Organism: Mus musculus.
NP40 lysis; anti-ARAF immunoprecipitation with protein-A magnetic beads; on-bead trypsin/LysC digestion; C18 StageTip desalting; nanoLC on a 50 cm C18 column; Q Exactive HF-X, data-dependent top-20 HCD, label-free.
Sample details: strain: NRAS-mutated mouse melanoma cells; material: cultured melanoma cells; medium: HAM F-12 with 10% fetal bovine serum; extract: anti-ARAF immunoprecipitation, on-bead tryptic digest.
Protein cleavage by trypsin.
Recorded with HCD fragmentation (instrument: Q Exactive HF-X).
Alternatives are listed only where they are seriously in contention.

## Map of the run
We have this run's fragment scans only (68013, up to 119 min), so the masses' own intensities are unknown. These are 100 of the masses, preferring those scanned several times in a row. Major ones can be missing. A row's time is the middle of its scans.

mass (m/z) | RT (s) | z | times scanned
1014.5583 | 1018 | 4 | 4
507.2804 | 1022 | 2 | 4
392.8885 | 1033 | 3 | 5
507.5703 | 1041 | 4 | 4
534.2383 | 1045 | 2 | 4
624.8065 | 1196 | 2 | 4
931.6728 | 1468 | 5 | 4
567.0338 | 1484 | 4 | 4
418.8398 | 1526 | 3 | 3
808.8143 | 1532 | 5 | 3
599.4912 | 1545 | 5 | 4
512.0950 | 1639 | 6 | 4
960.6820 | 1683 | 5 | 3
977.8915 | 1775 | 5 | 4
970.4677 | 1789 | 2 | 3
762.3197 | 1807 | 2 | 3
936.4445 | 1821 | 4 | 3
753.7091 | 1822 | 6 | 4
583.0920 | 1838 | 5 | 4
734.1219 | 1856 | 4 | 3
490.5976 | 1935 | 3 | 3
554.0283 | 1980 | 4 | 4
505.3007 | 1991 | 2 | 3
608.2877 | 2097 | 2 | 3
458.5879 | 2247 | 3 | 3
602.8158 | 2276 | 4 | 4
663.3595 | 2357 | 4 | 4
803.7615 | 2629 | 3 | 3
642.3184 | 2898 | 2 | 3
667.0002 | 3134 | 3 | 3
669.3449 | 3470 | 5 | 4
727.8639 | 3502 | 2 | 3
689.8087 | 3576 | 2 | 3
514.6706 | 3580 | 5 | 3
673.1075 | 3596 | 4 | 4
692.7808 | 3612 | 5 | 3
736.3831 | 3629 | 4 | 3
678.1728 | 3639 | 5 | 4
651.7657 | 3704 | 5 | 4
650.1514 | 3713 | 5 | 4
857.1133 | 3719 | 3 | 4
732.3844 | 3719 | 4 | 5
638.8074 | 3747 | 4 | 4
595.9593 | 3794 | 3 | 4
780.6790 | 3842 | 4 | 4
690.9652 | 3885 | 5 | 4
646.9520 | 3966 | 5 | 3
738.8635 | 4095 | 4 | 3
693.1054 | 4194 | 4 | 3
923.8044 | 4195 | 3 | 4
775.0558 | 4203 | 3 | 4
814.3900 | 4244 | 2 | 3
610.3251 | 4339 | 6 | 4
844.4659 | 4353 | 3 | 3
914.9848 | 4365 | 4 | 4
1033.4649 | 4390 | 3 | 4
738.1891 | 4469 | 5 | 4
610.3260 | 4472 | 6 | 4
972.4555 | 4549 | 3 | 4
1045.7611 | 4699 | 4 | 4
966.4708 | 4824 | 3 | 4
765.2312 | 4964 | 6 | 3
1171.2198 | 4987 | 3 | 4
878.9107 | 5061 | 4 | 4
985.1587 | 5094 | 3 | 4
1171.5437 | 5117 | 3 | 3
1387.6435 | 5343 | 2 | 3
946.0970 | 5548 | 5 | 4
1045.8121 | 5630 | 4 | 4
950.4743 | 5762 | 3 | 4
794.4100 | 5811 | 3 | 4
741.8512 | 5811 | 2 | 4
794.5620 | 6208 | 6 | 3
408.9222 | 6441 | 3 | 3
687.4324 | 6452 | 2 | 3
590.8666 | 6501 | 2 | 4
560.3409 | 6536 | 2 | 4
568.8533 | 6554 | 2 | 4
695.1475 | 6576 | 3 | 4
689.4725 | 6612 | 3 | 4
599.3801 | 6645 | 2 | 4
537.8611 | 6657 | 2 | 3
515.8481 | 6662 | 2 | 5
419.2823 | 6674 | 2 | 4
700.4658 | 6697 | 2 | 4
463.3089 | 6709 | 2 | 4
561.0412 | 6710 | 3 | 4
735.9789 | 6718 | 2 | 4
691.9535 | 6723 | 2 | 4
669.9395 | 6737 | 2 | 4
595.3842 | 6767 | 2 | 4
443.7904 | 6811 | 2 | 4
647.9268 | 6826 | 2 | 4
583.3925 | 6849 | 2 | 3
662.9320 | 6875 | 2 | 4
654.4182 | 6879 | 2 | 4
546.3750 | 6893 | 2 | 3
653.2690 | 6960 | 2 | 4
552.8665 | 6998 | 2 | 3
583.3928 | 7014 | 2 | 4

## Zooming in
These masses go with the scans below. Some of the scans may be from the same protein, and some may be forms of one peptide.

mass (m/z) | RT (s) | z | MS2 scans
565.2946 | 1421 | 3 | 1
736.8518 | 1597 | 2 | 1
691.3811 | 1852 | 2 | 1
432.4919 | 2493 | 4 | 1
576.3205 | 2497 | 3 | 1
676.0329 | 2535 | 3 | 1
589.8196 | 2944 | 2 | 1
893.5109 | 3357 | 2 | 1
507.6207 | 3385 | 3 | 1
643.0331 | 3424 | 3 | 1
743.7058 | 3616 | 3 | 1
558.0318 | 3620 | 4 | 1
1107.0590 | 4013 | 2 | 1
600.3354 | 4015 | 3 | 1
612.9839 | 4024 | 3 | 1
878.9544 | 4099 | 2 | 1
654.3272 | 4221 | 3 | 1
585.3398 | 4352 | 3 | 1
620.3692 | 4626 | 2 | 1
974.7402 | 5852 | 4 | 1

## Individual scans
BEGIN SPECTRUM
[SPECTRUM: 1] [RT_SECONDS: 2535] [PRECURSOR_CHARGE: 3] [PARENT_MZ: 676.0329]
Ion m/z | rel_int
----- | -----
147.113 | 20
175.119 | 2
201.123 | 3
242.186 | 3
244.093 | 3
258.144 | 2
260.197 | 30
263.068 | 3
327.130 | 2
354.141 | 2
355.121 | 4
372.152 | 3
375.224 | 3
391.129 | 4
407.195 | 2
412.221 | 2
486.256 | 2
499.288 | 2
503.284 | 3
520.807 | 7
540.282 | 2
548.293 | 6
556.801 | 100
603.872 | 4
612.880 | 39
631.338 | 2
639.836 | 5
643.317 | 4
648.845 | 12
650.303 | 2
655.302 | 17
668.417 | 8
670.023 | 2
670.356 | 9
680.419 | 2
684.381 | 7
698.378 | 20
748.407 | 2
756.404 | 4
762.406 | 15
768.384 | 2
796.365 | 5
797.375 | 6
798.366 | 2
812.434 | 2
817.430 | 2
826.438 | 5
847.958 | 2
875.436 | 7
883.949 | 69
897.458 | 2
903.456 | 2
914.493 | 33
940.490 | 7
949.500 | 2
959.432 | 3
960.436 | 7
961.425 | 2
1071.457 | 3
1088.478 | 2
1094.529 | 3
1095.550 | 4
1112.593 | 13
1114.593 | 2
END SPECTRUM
Best candidate: RLIGRTWNDPSVQQDIK, very strong, 99%
Ions assigned:
y1: 147.113
y2: 260.197
y3: 375.224
y4: 503.284
y5: 631.338
y8: 914.493
b8^2: 499.288
b9: 1112.593
b9^2: 556.801
b11^2: 648.845
b12^2: 698.378
b13^2: 762.406
b14^2: 826.438
b15^2: 883.949
b16^2: 940.490
y2-H2O: 242.186
y4-NH3: 486.256
b6-NH3: 680.419
b9-NH3^2: 548.293
b11-H2O^2: 639.836
b15-NH3^2: 875.436
parent-H2O^3: 670.023
parent-NH3^3: 670.356
QD internal: 244.093
NDP internal: 327.130
QQD internal: 372.152
PSVQ internal: 412.221
PSVQQD internal: 655.302

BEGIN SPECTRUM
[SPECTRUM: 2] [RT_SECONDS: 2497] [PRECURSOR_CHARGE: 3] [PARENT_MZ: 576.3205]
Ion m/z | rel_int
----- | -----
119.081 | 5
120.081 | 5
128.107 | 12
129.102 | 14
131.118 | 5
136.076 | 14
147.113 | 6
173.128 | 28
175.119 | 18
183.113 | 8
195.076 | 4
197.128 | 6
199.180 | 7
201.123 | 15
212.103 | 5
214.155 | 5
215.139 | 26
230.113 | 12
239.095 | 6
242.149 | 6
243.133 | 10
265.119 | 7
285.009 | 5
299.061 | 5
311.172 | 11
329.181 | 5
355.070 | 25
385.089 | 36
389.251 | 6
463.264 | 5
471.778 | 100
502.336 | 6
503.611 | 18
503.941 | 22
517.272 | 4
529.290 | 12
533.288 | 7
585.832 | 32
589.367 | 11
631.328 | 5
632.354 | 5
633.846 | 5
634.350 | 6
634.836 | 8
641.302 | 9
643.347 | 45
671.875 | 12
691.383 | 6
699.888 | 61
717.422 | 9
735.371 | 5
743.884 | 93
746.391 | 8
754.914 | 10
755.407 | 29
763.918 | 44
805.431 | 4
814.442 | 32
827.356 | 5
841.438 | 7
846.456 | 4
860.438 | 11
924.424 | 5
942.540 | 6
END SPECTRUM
Best candidate: VTQLDLDGPKELSRR, very strong, 99%
Ions assigned:
y1: 175.119
y8: 942.540
y8^2: 471.778
y9^2: 529.290
y10^2: 585.832
y11^2: 643.347
y12^2: 699.888
y13^2: 763.918
y14^2: 814.442
b2: 201.123
b3: 329.181
y8-NH3^2: 463.264
y11-NH3^2: 634.836
y13-H2O^2: 754.914
y13-NH3^2: 755.407
y14-H2O^2: 805.431
b2-H2O: 183.113
b3-H2O: 311.172
a2: 173.128
TQ-H2O internal: 212.103
QL-CO internal: 214.155
EL-CO internal: 215.139
TQ internal: 230.113
QL internal: 242.149
EL internal: 243.133

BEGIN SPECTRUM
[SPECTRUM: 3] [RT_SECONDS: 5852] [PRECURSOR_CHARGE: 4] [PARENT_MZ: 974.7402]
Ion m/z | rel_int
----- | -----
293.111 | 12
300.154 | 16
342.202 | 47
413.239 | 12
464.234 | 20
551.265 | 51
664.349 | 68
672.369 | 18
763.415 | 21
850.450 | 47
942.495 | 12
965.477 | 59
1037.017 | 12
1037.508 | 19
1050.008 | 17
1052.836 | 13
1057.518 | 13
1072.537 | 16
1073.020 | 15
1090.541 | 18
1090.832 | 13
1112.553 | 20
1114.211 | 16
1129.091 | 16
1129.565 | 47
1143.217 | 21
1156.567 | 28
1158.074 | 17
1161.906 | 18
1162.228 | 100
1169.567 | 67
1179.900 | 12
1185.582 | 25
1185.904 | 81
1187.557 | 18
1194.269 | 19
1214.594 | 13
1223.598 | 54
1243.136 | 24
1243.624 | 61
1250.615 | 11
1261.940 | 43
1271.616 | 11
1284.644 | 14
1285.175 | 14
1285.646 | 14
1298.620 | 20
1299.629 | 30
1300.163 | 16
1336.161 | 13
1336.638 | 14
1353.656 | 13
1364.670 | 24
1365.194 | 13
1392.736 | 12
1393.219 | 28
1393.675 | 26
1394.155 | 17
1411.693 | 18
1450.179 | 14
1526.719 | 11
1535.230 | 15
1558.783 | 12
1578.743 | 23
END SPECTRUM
Best candidate: IDLAGSALSGILDKDLSDRSNDIDLEGFDSVISSTEK, strong, 90%
Ions assigned:
y4: 464.234
y5: 551.265
y6: 664.349
y7: 763.415
y8: 850.450
y9: 965.477
y10: 1112.553
y11: 1169.567
y12: 1298.620
y13: 1411.693
y14: 1526.719
y33^3: 1161.906
y34^3: 1185.582
b3: 342.202
b4: 413.239
b36^3: 1250.615
y13-H2O: 1393.675
DLA internal: 300.154
y12 isotope: 1299.629

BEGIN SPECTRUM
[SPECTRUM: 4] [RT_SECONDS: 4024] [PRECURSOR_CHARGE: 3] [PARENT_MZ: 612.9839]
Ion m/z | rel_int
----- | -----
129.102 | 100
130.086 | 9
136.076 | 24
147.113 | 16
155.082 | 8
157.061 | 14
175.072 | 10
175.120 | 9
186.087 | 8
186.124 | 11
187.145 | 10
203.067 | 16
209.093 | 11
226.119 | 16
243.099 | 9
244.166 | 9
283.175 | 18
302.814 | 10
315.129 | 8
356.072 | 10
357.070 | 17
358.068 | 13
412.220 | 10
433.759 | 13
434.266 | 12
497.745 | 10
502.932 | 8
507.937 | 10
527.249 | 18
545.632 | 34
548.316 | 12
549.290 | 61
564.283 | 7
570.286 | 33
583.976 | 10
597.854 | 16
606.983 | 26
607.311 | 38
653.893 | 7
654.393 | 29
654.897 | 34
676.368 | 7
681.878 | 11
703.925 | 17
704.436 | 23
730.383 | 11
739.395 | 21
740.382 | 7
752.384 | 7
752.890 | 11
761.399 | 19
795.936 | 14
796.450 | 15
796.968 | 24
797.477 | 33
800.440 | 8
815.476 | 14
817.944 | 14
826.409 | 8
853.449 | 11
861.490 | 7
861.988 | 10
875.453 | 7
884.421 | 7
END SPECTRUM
Best candidate: SDIDEIVLVGGSTRIPK + a calcium ion in place of two protons (+37.947 Da) (site open), weak, 40%; other, weak, 60%
Ions assigned:
y1: 147.113
y2: 244.166
y8: 815.476
y14^2: 761.399
y14^3: 507.937
y15^2: 817.944
y15^3: 545.632
y16^2: 875.453
y16^3: 583.976
b2: 203.067
y1-H2O: 129.102
y1-NH3: 130.086
y14-NH3^2: 752.890
a2: 175.072
parent-H2O^3: 606.983
parent-NH3^3: 607.311

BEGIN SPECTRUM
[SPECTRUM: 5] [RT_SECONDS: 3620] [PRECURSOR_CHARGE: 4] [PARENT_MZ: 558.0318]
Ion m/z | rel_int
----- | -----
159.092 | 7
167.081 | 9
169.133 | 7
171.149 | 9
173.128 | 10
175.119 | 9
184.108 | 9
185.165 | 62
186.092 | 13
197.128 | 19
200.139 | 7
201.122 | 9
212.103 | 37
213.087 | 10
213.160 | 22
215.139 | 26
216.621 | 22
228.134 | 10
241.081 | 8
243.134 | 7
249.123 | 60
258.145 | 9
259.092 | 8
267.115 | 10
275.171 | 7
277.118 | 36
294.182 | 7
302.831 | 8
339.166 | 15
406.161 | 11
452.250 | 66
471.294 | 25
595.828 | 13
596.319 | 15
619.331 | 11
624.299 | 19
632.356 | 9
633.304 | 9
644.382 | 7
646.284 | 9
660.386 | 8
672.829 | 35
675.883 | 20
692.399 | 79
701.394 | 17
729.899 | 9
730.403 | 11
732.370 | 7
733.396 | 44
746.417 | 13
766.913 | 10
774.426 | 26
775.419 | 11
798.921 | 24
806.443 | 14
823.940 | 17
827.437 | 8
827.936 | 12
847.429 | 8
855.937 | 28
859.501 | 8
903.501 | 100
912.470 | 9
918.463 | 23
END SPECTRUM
Best candidate: FEELNMDLFRSTM[Oxidation]KPVQK, very strong, 99%
Ions assigned:
y2: 275.171
y4: 471.294
y6: 746.417
y10^2: 619.331
y11^2: 675.883
y12^2: 733.396
y13^2: 798.921
y14^2: 855.937
y15^2: 912.470
b2: 277.118
b3: 406.161
y2-NH3: 258.145
y12-CH4SO^2: 701.394
y13-CH4SO^2: 766.913
y14-CH4SO^2: 823.940
y14-NH3^2: 847.429
a2: 249.123

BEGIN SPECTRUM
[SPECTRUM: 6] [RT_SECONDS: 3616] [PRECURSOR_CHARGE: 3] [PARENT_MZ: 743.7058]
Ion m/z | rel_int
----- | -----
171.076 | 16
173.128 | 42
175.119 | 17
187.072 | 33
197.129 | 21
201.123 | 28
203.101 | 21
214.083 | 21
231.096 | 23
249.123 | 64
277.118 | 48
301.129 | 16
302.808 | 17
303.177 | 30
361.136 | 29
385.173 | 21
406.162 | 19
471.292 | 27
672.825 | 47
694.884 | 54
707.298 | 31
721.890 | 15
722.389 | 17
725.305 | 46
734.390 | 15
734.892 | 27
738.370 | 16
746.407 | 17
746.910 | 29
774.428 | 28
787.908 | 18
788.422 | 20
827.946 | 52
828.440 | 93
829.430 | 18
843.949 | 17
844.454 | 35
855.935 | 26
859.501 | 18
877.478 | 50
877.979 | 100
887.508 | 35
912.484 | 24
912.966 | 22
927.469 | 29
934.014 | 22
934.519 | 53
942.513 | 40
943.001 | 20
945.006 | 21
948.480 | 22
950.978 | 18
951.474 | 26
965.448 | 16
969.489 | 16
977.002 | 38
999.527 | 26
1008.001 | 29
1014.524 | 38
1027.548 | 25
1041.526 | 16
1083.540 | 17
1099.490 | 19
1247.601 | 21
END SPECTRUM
Best candidate: FEELNMDLFRSTM[Oxidation]KPVQK, weak, 45%; FEELNM[Oxidation]DLFRSTMKPVQK, weak, 40%
Ions assigned for the first candidate:
y4: 471.292
y14^2: 855.935
y15^2: 912.484
y16^2: 977.002
y17^2: 1041.526
b2: 277.118
b3: 406.162
y16-CH4SO^2: 945.006
a2: 249.123

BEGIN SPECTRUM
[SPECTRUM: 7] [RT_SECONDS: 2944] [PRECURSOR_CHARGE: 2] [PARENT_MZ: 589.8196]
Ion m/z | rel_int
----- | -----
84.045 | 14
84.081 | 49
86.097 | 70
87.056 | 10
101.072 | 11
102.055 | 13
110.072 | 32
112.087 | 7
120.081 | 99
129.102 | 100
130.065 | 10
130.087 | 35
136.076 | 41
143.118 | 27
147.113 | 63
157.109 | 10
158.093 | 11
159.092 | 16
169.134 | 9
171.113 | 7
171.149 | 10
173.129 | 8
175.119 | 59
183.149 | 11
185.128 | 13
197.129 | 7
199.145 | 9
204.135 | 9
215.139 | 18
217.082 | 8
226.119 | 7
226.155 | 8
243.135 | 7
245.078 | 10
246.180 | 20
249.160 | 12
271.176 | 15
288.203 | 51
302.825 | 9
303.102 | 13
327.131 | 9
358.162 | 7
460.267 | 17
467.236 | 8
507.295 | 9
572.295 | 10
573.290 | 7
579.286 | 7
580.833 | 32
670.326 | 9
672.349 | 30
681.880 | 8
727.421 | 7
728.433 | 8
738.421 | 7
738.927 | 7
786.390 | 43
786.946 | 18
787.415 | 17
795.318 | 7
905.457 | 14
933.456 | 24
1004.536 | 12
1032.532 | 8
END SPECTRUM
Best candidate: RGVFPDNFVK, very strong, 99%
Ions assigned:
y1: 147.113
y2: 246.180
y4: 507.295
b4: 460.267
b6: 672.349
b7: 786.390
b8: 933.456
b8^2: 467.236
b9: 1032.532
y1-H2O: 129.102
y1-NH3: 130.087
y9-H2O: 1004.536
PDN internal: 327.131
immonium K-NH3: 84.081
immonium N: 87.056
immonium R-NH3: 112.087
immonium F: 120.081

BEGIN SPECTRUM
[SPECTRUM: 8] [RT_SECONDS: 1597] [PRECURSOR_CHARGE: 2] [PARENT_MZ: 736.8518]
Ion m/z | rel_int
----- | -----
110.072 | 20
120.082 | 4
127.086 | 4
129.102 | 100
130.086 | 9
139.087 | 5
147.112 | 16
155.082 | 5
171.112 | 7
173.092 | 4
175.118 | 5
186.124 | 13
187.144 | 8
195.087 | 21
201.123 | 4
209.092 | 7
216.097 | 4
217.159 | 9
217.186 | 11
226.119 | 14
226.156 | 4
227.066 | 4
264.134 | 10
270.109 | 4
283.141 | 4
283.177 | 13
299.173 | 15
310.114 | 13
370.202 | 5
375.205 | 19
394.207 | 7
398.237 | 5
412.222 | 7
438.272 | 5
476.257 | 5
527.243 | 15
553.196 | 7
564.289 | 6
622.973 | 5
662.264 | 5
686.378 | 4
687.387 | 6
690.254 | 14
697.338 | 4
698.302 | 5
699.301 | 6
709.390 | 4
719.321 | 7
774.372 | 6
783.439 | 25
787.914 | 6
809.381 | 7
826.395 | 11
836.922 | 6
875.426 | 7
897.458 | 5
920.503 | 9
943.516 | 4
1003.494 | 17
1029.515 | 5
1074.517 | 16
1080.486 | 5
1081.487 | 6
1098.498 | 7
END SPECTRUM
Best candidate: GHDAGDHPPITPMK, very strong, 99%
Ions assigned:
y1: 147.112
y3: 375.205
y4: 476.257
y6: 686.378
y7: 783.439
y8: 920.503
b2: 195.087
b3: 310.114
b6: 553.196
b7: 690.254
b11: 1098.498
y1-H2O: 129.102
y1-NH3: 130.086
b11-H2O: 1080.486
a7: 662.264
immonium H: 110.072
b11-H2O isotope: 1081.487

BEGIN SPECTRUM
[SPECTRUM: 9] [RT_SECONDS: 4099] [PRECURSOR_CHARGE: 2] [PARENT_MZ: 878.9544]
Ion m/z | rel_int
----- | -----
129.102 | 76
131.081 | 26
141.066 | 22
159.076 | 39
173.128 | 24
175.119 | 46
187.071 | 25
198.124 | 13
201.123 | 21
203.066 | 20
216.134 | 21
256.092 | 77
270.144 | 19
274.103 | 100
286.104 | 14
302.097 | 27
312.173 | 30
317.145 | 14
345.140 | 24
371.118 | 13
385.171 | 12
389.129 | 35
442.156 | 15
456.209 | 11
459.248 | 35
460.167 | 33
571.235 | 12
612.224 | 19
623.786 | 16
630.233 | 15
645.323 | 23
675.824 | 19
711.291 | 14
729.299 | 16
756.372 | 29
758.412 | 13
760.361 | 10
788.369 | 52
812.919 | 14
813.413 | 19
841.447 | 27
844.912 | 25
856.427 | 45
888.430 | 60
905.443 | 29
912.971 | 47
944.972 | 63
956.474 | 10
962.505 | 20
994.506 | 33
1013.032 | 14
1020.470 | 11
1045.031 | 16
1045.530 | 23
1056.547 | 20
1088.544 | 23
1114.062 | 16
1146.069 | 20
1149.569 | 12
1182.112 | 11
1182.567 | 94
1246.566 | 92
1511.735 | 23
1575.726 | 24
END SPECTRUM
Best candidate: ADYHQVLGHTLDIFK, weak, 45%; other, weak, 55%
Ions assigned:
b2: 187.071
b12^2: 675.824
y1-H2O: 129.102
a2: 159.076
Likely interfering peptide: ASDADSTVLSIGGSKPEDM[Oxidation]LWFHR [z=3] - y1 175.119, b3 274.103, b4 345.140, y3 459.248, b5 460.167, y4 645.323, y5 758.412, y6 905.443, y7 1020.470, y9 1246.566

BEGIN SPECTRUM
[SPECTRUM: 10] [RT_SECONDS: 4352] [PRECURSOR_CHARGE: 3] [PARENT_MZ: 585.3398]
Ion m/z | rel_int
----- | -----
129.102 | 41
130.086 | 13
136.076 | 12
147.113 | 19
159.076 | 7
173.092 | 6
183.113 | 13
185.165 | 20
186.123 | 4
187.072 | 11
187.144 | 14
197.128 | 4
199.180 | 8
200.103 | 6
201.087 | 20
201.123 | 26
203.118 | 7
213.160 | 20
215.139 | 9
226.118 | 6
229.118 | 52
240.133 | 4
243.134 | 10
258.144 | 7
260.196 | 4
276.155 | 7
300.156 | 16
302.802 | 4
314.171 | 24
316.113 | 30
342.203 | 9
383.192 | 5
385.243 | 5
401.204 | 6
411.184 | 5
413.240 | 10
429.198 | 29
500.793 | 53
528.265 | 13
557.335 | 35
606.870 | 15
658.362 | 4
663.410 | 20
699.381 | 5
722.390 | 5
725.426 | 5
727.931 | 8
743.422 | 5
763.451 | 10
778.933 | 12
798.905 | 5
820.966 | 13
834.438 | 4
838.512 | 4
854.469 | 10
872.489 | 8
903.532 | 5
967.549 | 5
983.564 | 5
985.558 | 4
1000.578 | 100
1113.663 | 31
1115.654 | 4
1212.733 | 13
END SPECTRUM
Best candidate: IDAELVLPTIRSAVEK, very strong, 99%
Ions assigned:
y1: 147.113
y2: 276.155
y8: 903.532
y9: 1000.578
y9^2: 500.793
y10: 1113.663
y10^2: 557.335
y11: 1212.733
y11^2: 606.870
y12^2: 663.410
y13^2: 727.931
y14^2: 763.451
y15^2: 820.966
b2: 229.118
b3: 300.156
b4: 429.198
y1-H2O: 129.102
y1-NH3: 130.086
y2-H2O: 258.144
b4-H2O: 411.184
a2: 201.123
a4: 401.204
SA internal: 159.076
AE-CO internal: 173.092
LV-CO internal: 185.165
DA internal: 187.072
TI-CO internal: 187.144
TI-H2O internal: 197.128
AE internal: 201.087
LV internal: 213.160
TI internal: 215.139
EL internal: 243.134
AEL internal: 314.171
DAE internal: 316.113
ELV internal: 342.203
AELV internal: 413.240

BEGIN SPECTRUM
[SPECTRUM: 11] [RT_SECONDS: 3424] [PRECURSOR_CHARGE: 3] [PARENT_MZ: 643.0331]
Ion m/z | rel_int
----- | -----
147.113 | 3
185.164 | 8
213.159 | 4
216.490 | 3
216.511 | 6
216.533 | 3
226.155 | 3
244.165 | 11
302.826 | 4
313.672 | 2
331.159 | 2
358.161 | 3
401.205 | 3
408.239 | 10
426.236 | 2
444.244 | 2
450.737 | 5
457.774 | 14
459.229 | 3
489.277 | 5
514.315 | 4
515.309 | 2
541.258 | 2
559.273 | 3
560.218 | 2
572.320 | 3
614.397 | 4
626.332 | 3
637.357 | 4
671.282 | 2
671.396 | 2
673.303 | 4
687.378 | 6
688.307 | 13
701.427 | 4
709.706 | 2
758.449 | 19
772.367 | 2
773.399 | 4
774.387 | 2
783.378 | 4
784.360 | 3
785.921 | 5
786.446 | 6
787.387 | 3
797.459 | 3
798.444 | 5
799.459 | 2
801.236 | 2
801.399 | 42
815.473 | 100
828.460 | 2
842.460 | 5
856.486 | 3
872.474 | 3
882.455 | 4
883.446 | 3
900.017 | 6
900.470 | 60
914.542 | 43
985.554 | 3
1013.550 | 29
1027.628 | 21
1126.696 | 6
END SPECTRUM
Best candidate: KSDIDEIVLVGGSTRIPK, very strong, 99%
Ions assigned:
y1: 147.113
y2: 244.165
y5: 614.397
y6: 701.427
y7: 758.449
y8: 815.473
y8^2: 408.239
y9: 914.542
y9^2: 457.774
y10: 1027.628
y10^2: 514.315
y11: 1126.696
y16^2: 856.486
b3: 331.159
b4: 444.244
b5: 559.273
b6: 688.307
b7: 801.399
b7^2: 401.205
b8: 900.470
b8^2: 450.737
b9: 1013.550
b15^2: 785.921
b16^2: 842.460
y2-H2O: 226.155
y8-H2O: 797.459
y8-NH3: 798.444
b4-H2O: 426.236
b5-H2O: 541.258
b6-NH3: 671.282
b7-H2O: 783.378
b7-NH3: 784.360
b8-H2O: 882.455
b8-NH3: 883.446
a7: 773.399
a8: 872.474
a9: 985.554
parent-NH3^3: 637.357
IV-CO internal: 185.164
IV internal: 213.159
IDE internal: 358.161

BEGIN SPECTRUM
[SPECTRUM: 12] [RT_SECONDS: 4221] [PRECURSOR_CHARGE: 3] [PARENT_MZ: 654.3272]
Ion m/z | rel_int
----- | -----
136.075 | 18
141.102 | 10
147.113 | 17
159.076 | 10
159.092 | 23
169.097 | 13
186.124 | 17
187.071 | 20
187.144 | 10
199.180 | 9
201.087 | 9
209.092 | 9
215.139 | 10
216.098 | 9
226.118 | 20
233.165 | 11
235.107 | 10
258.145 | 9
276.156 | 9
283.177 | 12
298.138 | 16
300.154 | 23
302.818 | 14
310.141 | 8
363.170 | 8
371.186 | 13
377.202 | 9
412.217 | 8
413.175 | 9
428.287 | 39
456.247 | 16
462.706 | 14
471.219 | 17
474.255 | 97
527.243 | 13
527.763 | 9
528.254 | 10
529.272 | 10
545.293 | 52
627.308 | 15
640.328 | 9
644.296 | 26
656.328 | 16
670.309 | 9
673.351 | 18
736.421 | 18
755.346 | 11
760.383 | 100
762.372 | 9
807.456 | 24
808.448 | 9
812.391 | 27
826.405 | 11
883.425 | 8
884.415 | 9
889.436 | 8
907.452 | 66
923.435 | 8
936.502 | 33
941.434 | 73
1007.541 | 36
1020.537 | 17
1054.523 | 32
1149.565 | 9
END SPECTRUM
Best candidate: WDKVDPAELFSQAPTEK, very strong, 99%
Ions assigned:
y1: 147.113
y2: 276.156
y3: 377.202
y4: 474.255
y5: 545.293
y6: 673.351
y7: 760.383
y8: 907.452
y9: 1020.537
y10: 1149.565
b4: 529.272
b5: 644.296
b6^2: 371.186
b7: 812.391
b8: 941.434
b8^2: 471.219
b9: 1054.523
b9^2: 527.763
y2-H2O: 258.145
y4-H2O: 456.247
y6-NH3: 656.328
y8-H2O: 889.436
b8-H2O: 923.435
b8-NH3^2: 462.706
PA-CO internal: 141.102
PA internal: 169.097
AE internal: 201.087
SQ internal: 216.098
FS internal: 235.107
PAE internal: 298.138
immonium W: 159.092

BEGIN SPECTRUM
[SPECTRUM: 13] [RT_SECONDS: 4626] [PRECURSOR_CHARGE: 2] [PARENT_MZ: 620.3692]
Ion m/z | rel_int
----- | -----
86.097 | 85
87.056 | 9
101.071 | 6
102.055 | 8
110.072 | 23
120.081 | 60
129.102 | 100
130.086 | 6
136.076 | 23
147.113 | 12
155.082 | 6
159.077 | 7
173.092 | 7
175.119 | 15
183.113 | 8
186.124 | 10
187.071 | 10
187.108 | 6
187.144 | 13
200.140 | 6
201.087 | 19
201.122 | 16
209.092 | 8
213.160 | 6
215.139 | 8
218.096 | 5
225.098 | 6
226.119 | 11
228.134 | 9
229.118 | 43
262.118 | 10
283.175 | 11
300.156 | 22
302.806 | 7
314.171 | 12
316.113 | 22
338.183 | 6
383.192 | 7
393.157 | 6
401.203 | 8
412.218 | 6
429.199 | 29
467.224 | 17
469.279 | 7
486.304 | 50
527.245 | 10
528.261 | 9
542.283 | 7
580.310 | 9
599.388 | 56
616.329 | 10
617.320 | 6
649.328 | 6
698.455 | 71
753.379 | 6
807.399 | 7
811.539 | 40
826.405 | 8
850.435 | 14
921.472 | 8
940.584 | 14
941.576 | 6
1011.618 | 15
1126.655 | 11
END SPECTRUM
Compared with scan 10, the neutral mass is about 514.27 Da lighter. Shared peaks include scan 10's b2, b3 and b4. Shifted by that mass: scan 10's y9 to 486.304 (y4 here), y10 to 599.388 (y5 here), y11 to 698.455 (y6 here).
Best candidate: IDAELVLPTIR, very strong, 99%
Ions assigned:
y1: 175.119
y4: 486.304
y5: 599.388
y6: 698.455
y7: 811.539
y8: 940.584
y9: 1011.618
y10: 1126.655
b2: 229.118
b3: 300.156
b4: 429.199
b5: 542.283
y4-NH3: 469.279
a2: 201.122
a4: 401.203
DA-CO internal: 159.077
AE-CO internal: 173.092
DA internal: 187.071
TI-CO internal: 187.144
AE internal: 201.087
LV internal: 213.160
TI internal: 215.139
AEL internal: 314.171
DAE internal: 316.113
immonium L/I: 86.097
immonium E: 102.055
Likely interfering peptide: HSLEISSALNMFNIAPHGPDISK [z=4] - y1 147.113, b2 225.098, b3 338.183, b4 467.224, b5 580.310, y6 616.329

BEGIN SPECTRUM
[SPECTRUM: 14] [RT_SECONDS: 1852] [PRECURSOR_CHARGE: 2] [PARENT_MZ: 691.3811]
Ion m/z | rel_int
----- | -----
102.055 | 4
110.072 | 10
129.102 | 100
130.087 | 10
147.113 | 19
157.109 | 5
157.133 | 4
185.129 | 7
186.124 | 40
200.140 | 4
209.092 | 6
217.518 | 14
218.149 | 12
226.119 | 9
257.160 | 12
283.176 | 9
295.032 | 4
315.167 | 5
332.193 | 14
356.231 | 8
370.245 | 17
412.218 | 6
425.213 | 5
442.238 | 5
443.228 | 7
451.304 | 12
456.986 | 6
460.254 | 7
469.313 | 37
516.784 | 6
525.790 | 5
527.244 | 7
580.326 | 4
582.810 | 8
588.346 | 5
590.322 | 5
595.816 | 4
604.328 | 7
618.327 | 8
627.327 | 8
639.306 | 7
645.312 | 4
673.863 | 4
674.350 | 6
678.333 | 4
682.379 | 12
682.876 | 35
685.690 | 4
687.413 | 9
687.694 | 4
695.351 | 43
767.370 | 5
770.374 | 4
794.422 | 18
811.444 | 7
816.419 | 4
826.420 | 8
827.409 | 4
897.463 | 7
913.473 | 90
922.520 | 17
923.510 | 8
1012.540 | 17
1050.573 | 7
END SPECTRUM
Best candidate: RFYLDVKQNAK, very strong, 99%
Ions assigned:
y1: 147.113
y2: 218.149
y3: 332.193
y4: 460.254
y5: 588.346
y6: 687.413
b4: 580.326
b5: 695.351
b6: 794.422
b7: 922.520
b8: 1050.573
b8^2: 525.790
b9^2: 582.810
b10^2: 618.327
y1-H2O: 129.102
y1-NH3: 130.087
y2-H2O: 200.140
y3-NH3: 315.167
y4-H2O: 442.238
y4-NH3: 443.228
y10-H2O^2: 604.328
b5-NH3: 678.333
b8-H2O^2: 516.784
parent-H2O^2: 682.379
parent-NH3^2: 682.876
VKQ internal: 356.231

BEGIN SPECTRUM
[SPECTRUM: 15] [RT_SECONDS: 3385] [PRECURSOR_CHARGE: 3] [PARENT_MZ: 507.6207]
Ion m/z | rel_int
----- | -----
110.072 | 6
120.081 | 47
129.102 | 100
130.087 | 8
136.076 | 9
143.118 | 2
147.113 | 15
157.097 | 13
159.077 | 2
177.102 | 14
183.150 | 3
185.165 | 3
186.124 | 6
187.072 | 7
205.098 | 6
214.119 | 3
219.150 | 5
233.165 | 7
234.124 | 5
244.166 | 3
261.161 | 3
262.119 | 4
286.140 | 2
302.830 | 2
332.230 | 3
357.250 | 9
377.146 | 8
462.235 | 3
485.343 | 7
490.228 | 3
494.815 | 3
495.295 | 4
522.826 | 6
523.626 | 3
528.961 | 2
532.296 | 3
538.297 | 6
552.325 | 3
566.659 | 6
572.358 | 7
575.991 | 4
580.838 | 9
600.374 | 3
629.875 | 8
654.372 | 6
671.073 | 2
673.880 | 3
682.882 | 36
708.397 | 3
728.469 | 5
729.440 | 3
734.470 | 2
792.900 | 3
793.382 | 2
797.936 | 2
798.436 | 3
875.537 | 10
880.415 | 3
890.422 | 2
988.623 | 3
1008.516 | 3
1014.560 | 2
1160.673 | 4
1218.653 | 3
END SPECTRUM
Best candidate: GVGFGDIFKDKPIK, very strong, 99%
Ions assigned:
y1: 147.113
y3: 357.250
y4: 485.343
y5: 600.374
y6: 728.469
y7: 875.537
y8: 988.623
y8^2: 494.815
y9^2: 552.325
y10: 1160.673
y10^2: 580.838
y11^2: 654.372
y12^2: 682.882
b2: 157.097
b3: 214.119
b8: 793.382
y1-NH3: 130.087
y12-H2O^2: 673.880
a2: 129.102
a3: 186.124
GF-CO internal: 177.102
GF internal: 205.098
IF-CO internal: 233.165
IF internal: 261.161
GFG internal: 262.119
GDI internal: 286.140
GFGD internal: 377.146
immonium F: 120.081

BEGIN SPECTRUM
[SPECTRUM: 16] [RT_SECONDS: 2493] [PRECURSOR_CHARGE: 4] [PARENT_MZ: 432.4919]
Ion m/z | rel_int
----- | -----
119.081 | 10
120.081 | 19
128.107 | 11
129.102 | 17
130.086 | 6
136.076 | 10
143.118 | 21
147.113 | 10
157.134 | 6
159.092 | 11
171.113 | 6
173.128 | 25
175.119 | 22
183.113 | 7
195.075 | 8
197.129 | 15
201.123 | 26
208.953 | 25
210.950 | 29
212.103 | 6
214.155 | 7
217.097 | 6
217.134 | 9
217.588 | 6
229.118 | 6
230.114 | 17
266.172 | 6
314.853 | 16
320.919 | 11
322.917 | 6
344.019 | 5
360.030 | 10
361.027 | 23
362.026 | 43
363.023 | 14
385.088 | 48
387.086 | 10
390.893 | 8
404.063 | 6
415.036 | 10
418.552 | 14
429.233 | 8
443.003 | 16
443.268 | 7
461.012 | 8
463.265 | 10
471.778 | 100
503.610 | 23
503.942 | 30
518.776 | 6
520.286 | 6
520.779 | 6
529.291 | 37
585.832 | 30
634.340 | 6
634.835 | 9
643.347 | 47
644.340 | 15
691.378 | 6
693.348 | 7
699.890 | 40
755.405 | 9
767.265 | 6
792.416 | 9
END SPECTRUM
The same neutral mass as scan 2, in a different charge state and at about the same time. The peaks in common include that scan's b2, y1, y8^2, y9^2, y10^2, y11^2 and y12^2.
Best candidate: VTQLDLDGPKELSRR, very strong, 99%
Ions assigned:
y1: 175.119
y4^2: 266.172
y7^2: 443.268
y8^2: 471.778
y8^3: 314.853
y9^2: 529.291
y10^2: 585.832
y10^3: 390.893
y11^2: 643.347
y11^3: 429.233
y12^2: 699.890
b2: 201.123
y8-NH3^2: 463.265
y9-H2O^2: 520.286
y9-NH3^2: 520.779
y11-H2O^2: 634.340
y11-NH3^2: 634.835
y12-NH3^2: 691.378
y13-NH3^2: 755.405
b2-H2O: 183.113
a2: 173.128
TQ-H2O internal: 212.103
LD internal: 229.118
TQ internal: 230.114

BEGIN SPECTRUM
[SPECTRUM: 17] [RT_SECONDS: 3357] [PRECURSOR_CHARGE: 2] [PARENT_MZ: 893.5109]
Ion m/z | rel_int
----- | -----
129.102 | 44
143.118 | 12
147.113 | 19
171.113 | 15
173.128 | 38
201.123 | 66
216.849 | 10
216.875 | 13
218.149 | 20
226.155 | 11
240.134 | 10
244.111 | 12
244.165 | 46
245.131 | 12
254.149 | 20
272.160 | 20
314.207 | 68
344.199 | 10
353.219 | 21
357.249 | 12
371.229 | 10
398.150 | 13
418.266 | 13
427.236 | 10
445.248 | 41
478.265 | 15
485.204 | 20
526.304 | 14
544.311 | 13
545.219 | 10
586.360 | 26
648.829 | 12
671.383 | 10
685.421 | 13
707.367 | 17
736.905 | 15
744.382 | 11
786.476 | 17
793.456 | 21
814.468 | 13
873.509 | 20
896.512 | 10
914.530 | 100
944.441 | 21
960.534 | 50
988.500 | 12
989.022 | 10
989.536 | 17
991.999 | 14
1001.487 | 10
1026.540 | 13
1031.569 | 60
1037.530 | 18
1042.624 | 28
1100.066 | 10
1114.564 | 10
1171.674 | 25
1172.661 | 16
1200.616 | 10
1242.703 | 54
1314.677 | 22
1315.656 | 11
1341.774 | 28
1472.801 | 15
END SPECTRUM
Best candidate: TVLMVAEKPSLAQSIAK, very strong, 99%
Ions assigned:
y1: 147.113
y2: 218.149
y4: 418.266
y9: 914.530
y10: 1042.624
y11: 1171.674
y12: 1242.703
y13: 1341.774
y13^2: 671.383
y14: 1472.801
y14^2: 736.905
y15^2: 793.456
b2: 201.123
b3: 314.207
b4: 445.248
b5: 544.311
y1-H2O: 129.102
y9-H2O: 896.512
b4-H2O: 427.236
b5-H2O: 526.304
a2: 173.128
VA-CO internal: 143.118
VA internal: 171.113
KP internal: 226.155
LM internal: 245.131
SLA-H2O internal: 254.149
SLA internal: 272.160
VLM internal: 344.199

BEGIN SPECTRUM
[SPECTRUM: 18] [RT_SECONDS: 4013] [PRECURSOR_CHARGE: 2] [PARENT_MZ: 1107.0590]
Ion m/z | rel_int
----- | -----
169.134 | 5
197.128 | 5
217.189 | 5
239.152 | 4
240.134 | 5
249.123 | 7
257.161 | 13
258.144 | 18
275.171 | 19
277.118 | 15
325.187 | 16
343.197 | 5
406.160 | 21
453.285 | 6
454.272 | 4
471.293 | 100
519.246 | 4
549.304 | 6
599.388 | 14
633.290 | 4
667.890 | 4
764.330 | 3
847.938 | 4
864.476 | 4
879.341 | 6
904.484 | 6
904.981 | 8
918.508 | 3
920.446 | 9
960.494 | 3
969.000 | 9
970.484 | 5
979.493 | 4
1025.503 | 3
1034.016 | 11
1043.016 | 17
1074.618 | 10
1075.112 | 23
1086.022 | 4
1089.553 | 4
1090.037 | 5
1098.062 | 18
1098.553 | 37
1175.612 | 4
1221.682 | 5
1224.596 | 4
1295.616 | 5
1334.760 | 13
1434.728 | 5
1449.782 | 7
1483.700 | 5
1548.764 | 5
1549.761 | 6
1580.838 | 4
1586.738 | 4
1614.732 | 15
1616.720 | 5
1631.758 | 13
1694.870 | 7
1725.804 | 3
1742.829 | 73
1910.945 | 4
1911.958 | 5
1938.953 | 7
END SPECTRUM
Against scan 5, this peptide measures about 15.99 Da lighter. The peaks in common include scan 5's b2, b3, y2 and y4. Moved by the same mass, divided by the ion's charge: scan 5's y11^2 to 667.890, y14^2 to 847.938, y15^2 to 904.484.
Best candidate: FEELNMDLFRSTMKPVQK, very strong, 99%
Ions assigned:
y2: 275.171
y4: 471.293
y5: 599.388
y8: 918.508
y9: 1074.618
y10: 1221.682
y11: 1334.760
y11^2: 667.890
y12: 1449.782
y13: 1580.838
y14: 1694.870
y14^2: 847.938
y15^2: 904.484
y16^2: 969.000
b2: 277.118
b3: 406.160
b4: 519.246
b5: 633.290
b6: 764.330
b7: 879.341
b10: 1295.616
b12: 1483.700
b13: 1614.732
b14: 1742.829
b15^2: 920.446
b16: 1938.953
b17^2: 1034.016
y2-H2O: 257.161
y2-NH3: 258.144
y4-H2O: 453.285
y4-NH3: 454.272
y16-NH3^2: 960.494
b14-NH3: 1725.804
b17-NH3^2: 1025.503
a2: 249.123
a13: 1586.738
a16: 1910.945
parent-H2O^2: 1098.062
parent-NH3^2: 1098.553
PV-CO internal: 169.134
PV internal: 197.128
PVQ internal: 325.187
y15^2 isotope: 904.981
a16 isotope: 1911.958

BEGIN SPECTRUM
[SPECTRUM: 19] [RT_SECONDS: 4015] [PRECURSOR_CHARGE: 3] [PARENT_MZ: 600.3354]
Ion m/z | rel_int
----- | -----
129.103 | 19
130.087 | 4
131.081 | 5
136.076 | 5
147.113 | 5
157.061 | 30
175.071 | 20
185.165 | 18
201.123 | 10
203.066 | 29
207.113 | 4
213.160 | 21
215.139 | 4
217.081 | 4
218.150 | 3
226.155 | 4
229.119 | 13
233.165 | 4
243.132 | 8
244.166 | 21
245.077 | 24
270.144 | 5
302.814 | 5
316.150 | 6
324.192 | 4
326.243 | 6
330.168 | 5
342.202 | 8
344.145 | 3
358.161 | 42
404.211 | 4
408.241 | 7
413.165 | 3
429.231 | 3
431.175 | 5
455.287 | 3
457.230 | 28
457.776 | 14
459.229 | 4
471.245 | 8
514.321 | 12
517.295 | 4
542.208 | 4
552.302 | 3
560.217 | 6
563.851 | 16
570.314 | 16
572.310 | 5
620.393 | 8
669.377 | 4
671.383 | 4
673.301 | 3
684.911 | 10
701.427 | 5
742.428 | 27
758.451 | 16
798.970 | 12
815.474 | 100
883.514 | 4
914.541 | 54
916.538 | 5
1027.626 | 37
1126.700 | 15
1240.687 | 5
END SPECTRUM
Against scan 11, the neutral mass is about 128.09 Da lighter. The peaks in common include that scan's y7, y8, y8^2, y9, y9^2, y10, y10^2 and y11. Shifted by that mass: scan 11's b3 to 203.066 (b2 here), b4 to 316.150 (b3 here), b5 to 431.175 (b4 here), b6 to 560.217 (b5 here), b7 to 673.301 (b6 here).
Best candidate: SDIDEIVLVGGSTRIPK, very strong, 99%
Ions assigned:
y1: 147.113
y2: 244.166
y6: 701.427
y7: 758.451
y8: 815.474
y8^2: 408.241
y9: 914.541
y9^2: 457.776
y10: 1027.626
y10^2: 514.321
y11: 1126.700
y11^2: 563.851
y12^2: 620.393
y13^2: 684.911
y14^2: 742.428
y15^2: 798.970
b2: 203.066
b3: 316.150
b4: 431.175
b5: 560.217
b6: 673.301
y1-H2O: 129.103
y1-NH3: 130.087
y2-H2O: 226.155
b4-H2O: 413.165
b5-H2O: 542.208
a2: 175.071
IV-CO internal: 185.165
DI-CO internal: 201.123
IV internal: 213.160
EI-CO internal: 215.139
DE-CO internal: 217.081
DI internal: 229.119
EI internal: 243.132
DE internal: 245.077
EIV-H2O internal: 324.192
IVL internal: 326.243
EIV internal: 342.202
DID internal: 344.145
IDE internal: 358.161
EIVL internal: 455.287
DEIV internal: 457.230
IDEI internal: 471.245

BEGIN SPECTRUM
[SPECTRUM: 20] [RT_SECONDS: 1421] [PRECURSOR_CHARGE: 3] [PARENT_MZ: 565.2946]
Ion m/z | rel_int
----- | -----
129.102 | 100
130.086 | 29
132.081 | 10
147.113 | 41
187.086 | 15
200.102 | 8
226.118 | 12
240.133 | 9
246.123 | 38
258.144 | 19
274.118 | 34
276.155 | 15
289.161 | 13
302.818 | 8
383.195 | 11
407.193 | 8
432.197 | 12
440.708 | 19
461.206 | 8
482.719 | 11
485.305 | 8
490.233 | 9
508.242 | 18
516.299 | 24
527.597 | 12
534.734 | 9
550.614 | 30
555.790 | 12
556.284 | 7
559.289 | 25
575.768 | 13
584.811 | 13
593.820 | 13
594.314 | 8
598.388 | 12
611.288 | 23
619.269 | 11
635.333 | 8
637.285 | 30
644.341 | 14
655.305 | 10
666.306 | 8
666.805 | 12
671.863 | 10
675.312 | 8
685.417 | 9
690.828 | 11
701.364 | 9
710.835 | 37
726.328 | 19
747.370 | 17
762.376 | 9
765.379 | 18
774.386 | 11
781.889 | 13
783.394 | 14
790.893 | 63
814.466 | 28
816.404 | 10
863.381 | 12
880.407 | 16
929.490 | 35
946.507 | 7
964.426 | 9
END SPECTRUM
Best candidate: LGGK[Trimethyl]LSSEDKETMEK, strong, 85%; other, very weak, 15%
Ions assigned:
y1: 147.113
y2: 276.155
y3: 407.193
y4: 508.242
y5: 637.285
y6: 765.379
y6^2: 383.195
y7: 880.407
y7^2: 440.708
y13^2: 762.376
y14^2: 790.893
y14^3: 527.597
b6: 598.388
b7: 685.417
b8: 814.466
b9: 929.490
b11^2: 593.820
b12^2: 644.341
b14^2: 774.386
y1-H2O: 129.102
y1-NH3: 130.086
y2-H2O: 258.144
y4-H2O: 490.233
y5-H2O: 619.269
y6-H2O: 747.370
y7-NH3: 863.381
y7-NH3^2: 432.197
y14-H2O^2: 781.889
b11-H2O^2: 584.811
b12-H2O^2: 635.333
parent-H2O^3: 559.289

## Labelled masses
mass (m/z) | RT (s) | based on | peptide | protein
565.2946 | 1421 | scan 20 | LGGK[Trimethyl]LSSEDKETMEK | Hspa5
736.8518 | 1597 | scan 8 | GHDAGDHPPITPMK | Top3b
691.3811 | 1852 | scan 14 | RFYLDVKQNAK | Pura (or a close relative)
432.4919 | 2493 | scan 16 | VTQLDLDGPKELSRR | Pdap1
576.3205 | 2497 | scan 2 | VTQLDLDGPKELSRR | Pdap1
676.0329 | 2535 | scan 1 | RLIGRTWNDPSVQQDIK | Hspa5
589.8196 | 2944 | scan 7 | RGVFPDNFVK | Sh3kbp1
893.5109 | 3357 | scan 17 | TVLMVAEKPSLAQSIAK | Top3b
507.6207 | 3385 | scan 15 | GVGFGDIFKDKPIK | Sh3kbp1
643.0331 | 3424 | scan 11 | KSDIDEIVLVGGSTRIPK | Hspa5
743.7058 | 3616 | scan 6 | FEELNMDLFRSTM[Oxidation]KPVQK (site uncertain) | Hspa5
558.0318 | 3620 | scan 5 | FEELNMDLFRSTM[Oxidation]KPVQK | Hspa5
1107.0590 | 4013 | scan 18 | FEELNMDLFRSTMKPVQK | Hspa5
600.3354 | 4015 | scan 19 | SDIDEIVLVGGSTRIPK | Hspa5
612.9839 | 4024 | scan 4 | SDIDEIVLVGGSTRIPK plus a calcium ion in place of two protons (+37.947 Da), site not determined (only a guess) | Hspa5, if the peptide is right
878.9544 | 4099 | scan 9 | ADYHQVLGHTLDIFK (only a guess) | Top3b, if the peptide is right
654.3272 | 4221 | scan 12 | WDKVDPAELFSQAPTEK | Top3b
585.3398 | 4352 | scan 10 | IDAELVLPTIRSAVEK | Top3b
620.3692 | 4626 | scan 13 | IDAELVLPTIR | Top3b
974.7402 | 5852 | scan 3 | IDLAGSALSGILDKDLSDRSNDIDLEGFDSVISSTEK | Sh3kbp1

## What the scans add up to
- Scans 1, 5, 6, 11, 18, 19 and 20: 5 peptides of Endoplasmic reticulum chaperone BiP (Hspa5, P20029). These scans cover residues 98-114, 328-345, 354-371 and 583-597 of its 655 residues. Scan 4 may belong here too.
- Scans 3, 7 and 15: 3 peptides of SH3 domain-containing kinase-binding protein 1 (Sh3kbp1, Q8R550). These scans cover residues 256-269, 359-368 and 483-519 of its 709 residues.
- Scans 8, 10, 12, 13 and 17: 5 peptides of DNA topoisomerase 3-beta-1 (Top3b, Q9Z321). These scans cover residues 3-19, 73-89, 381-394 and 551-566 of its 862 residues. Scan 9 may belong here too.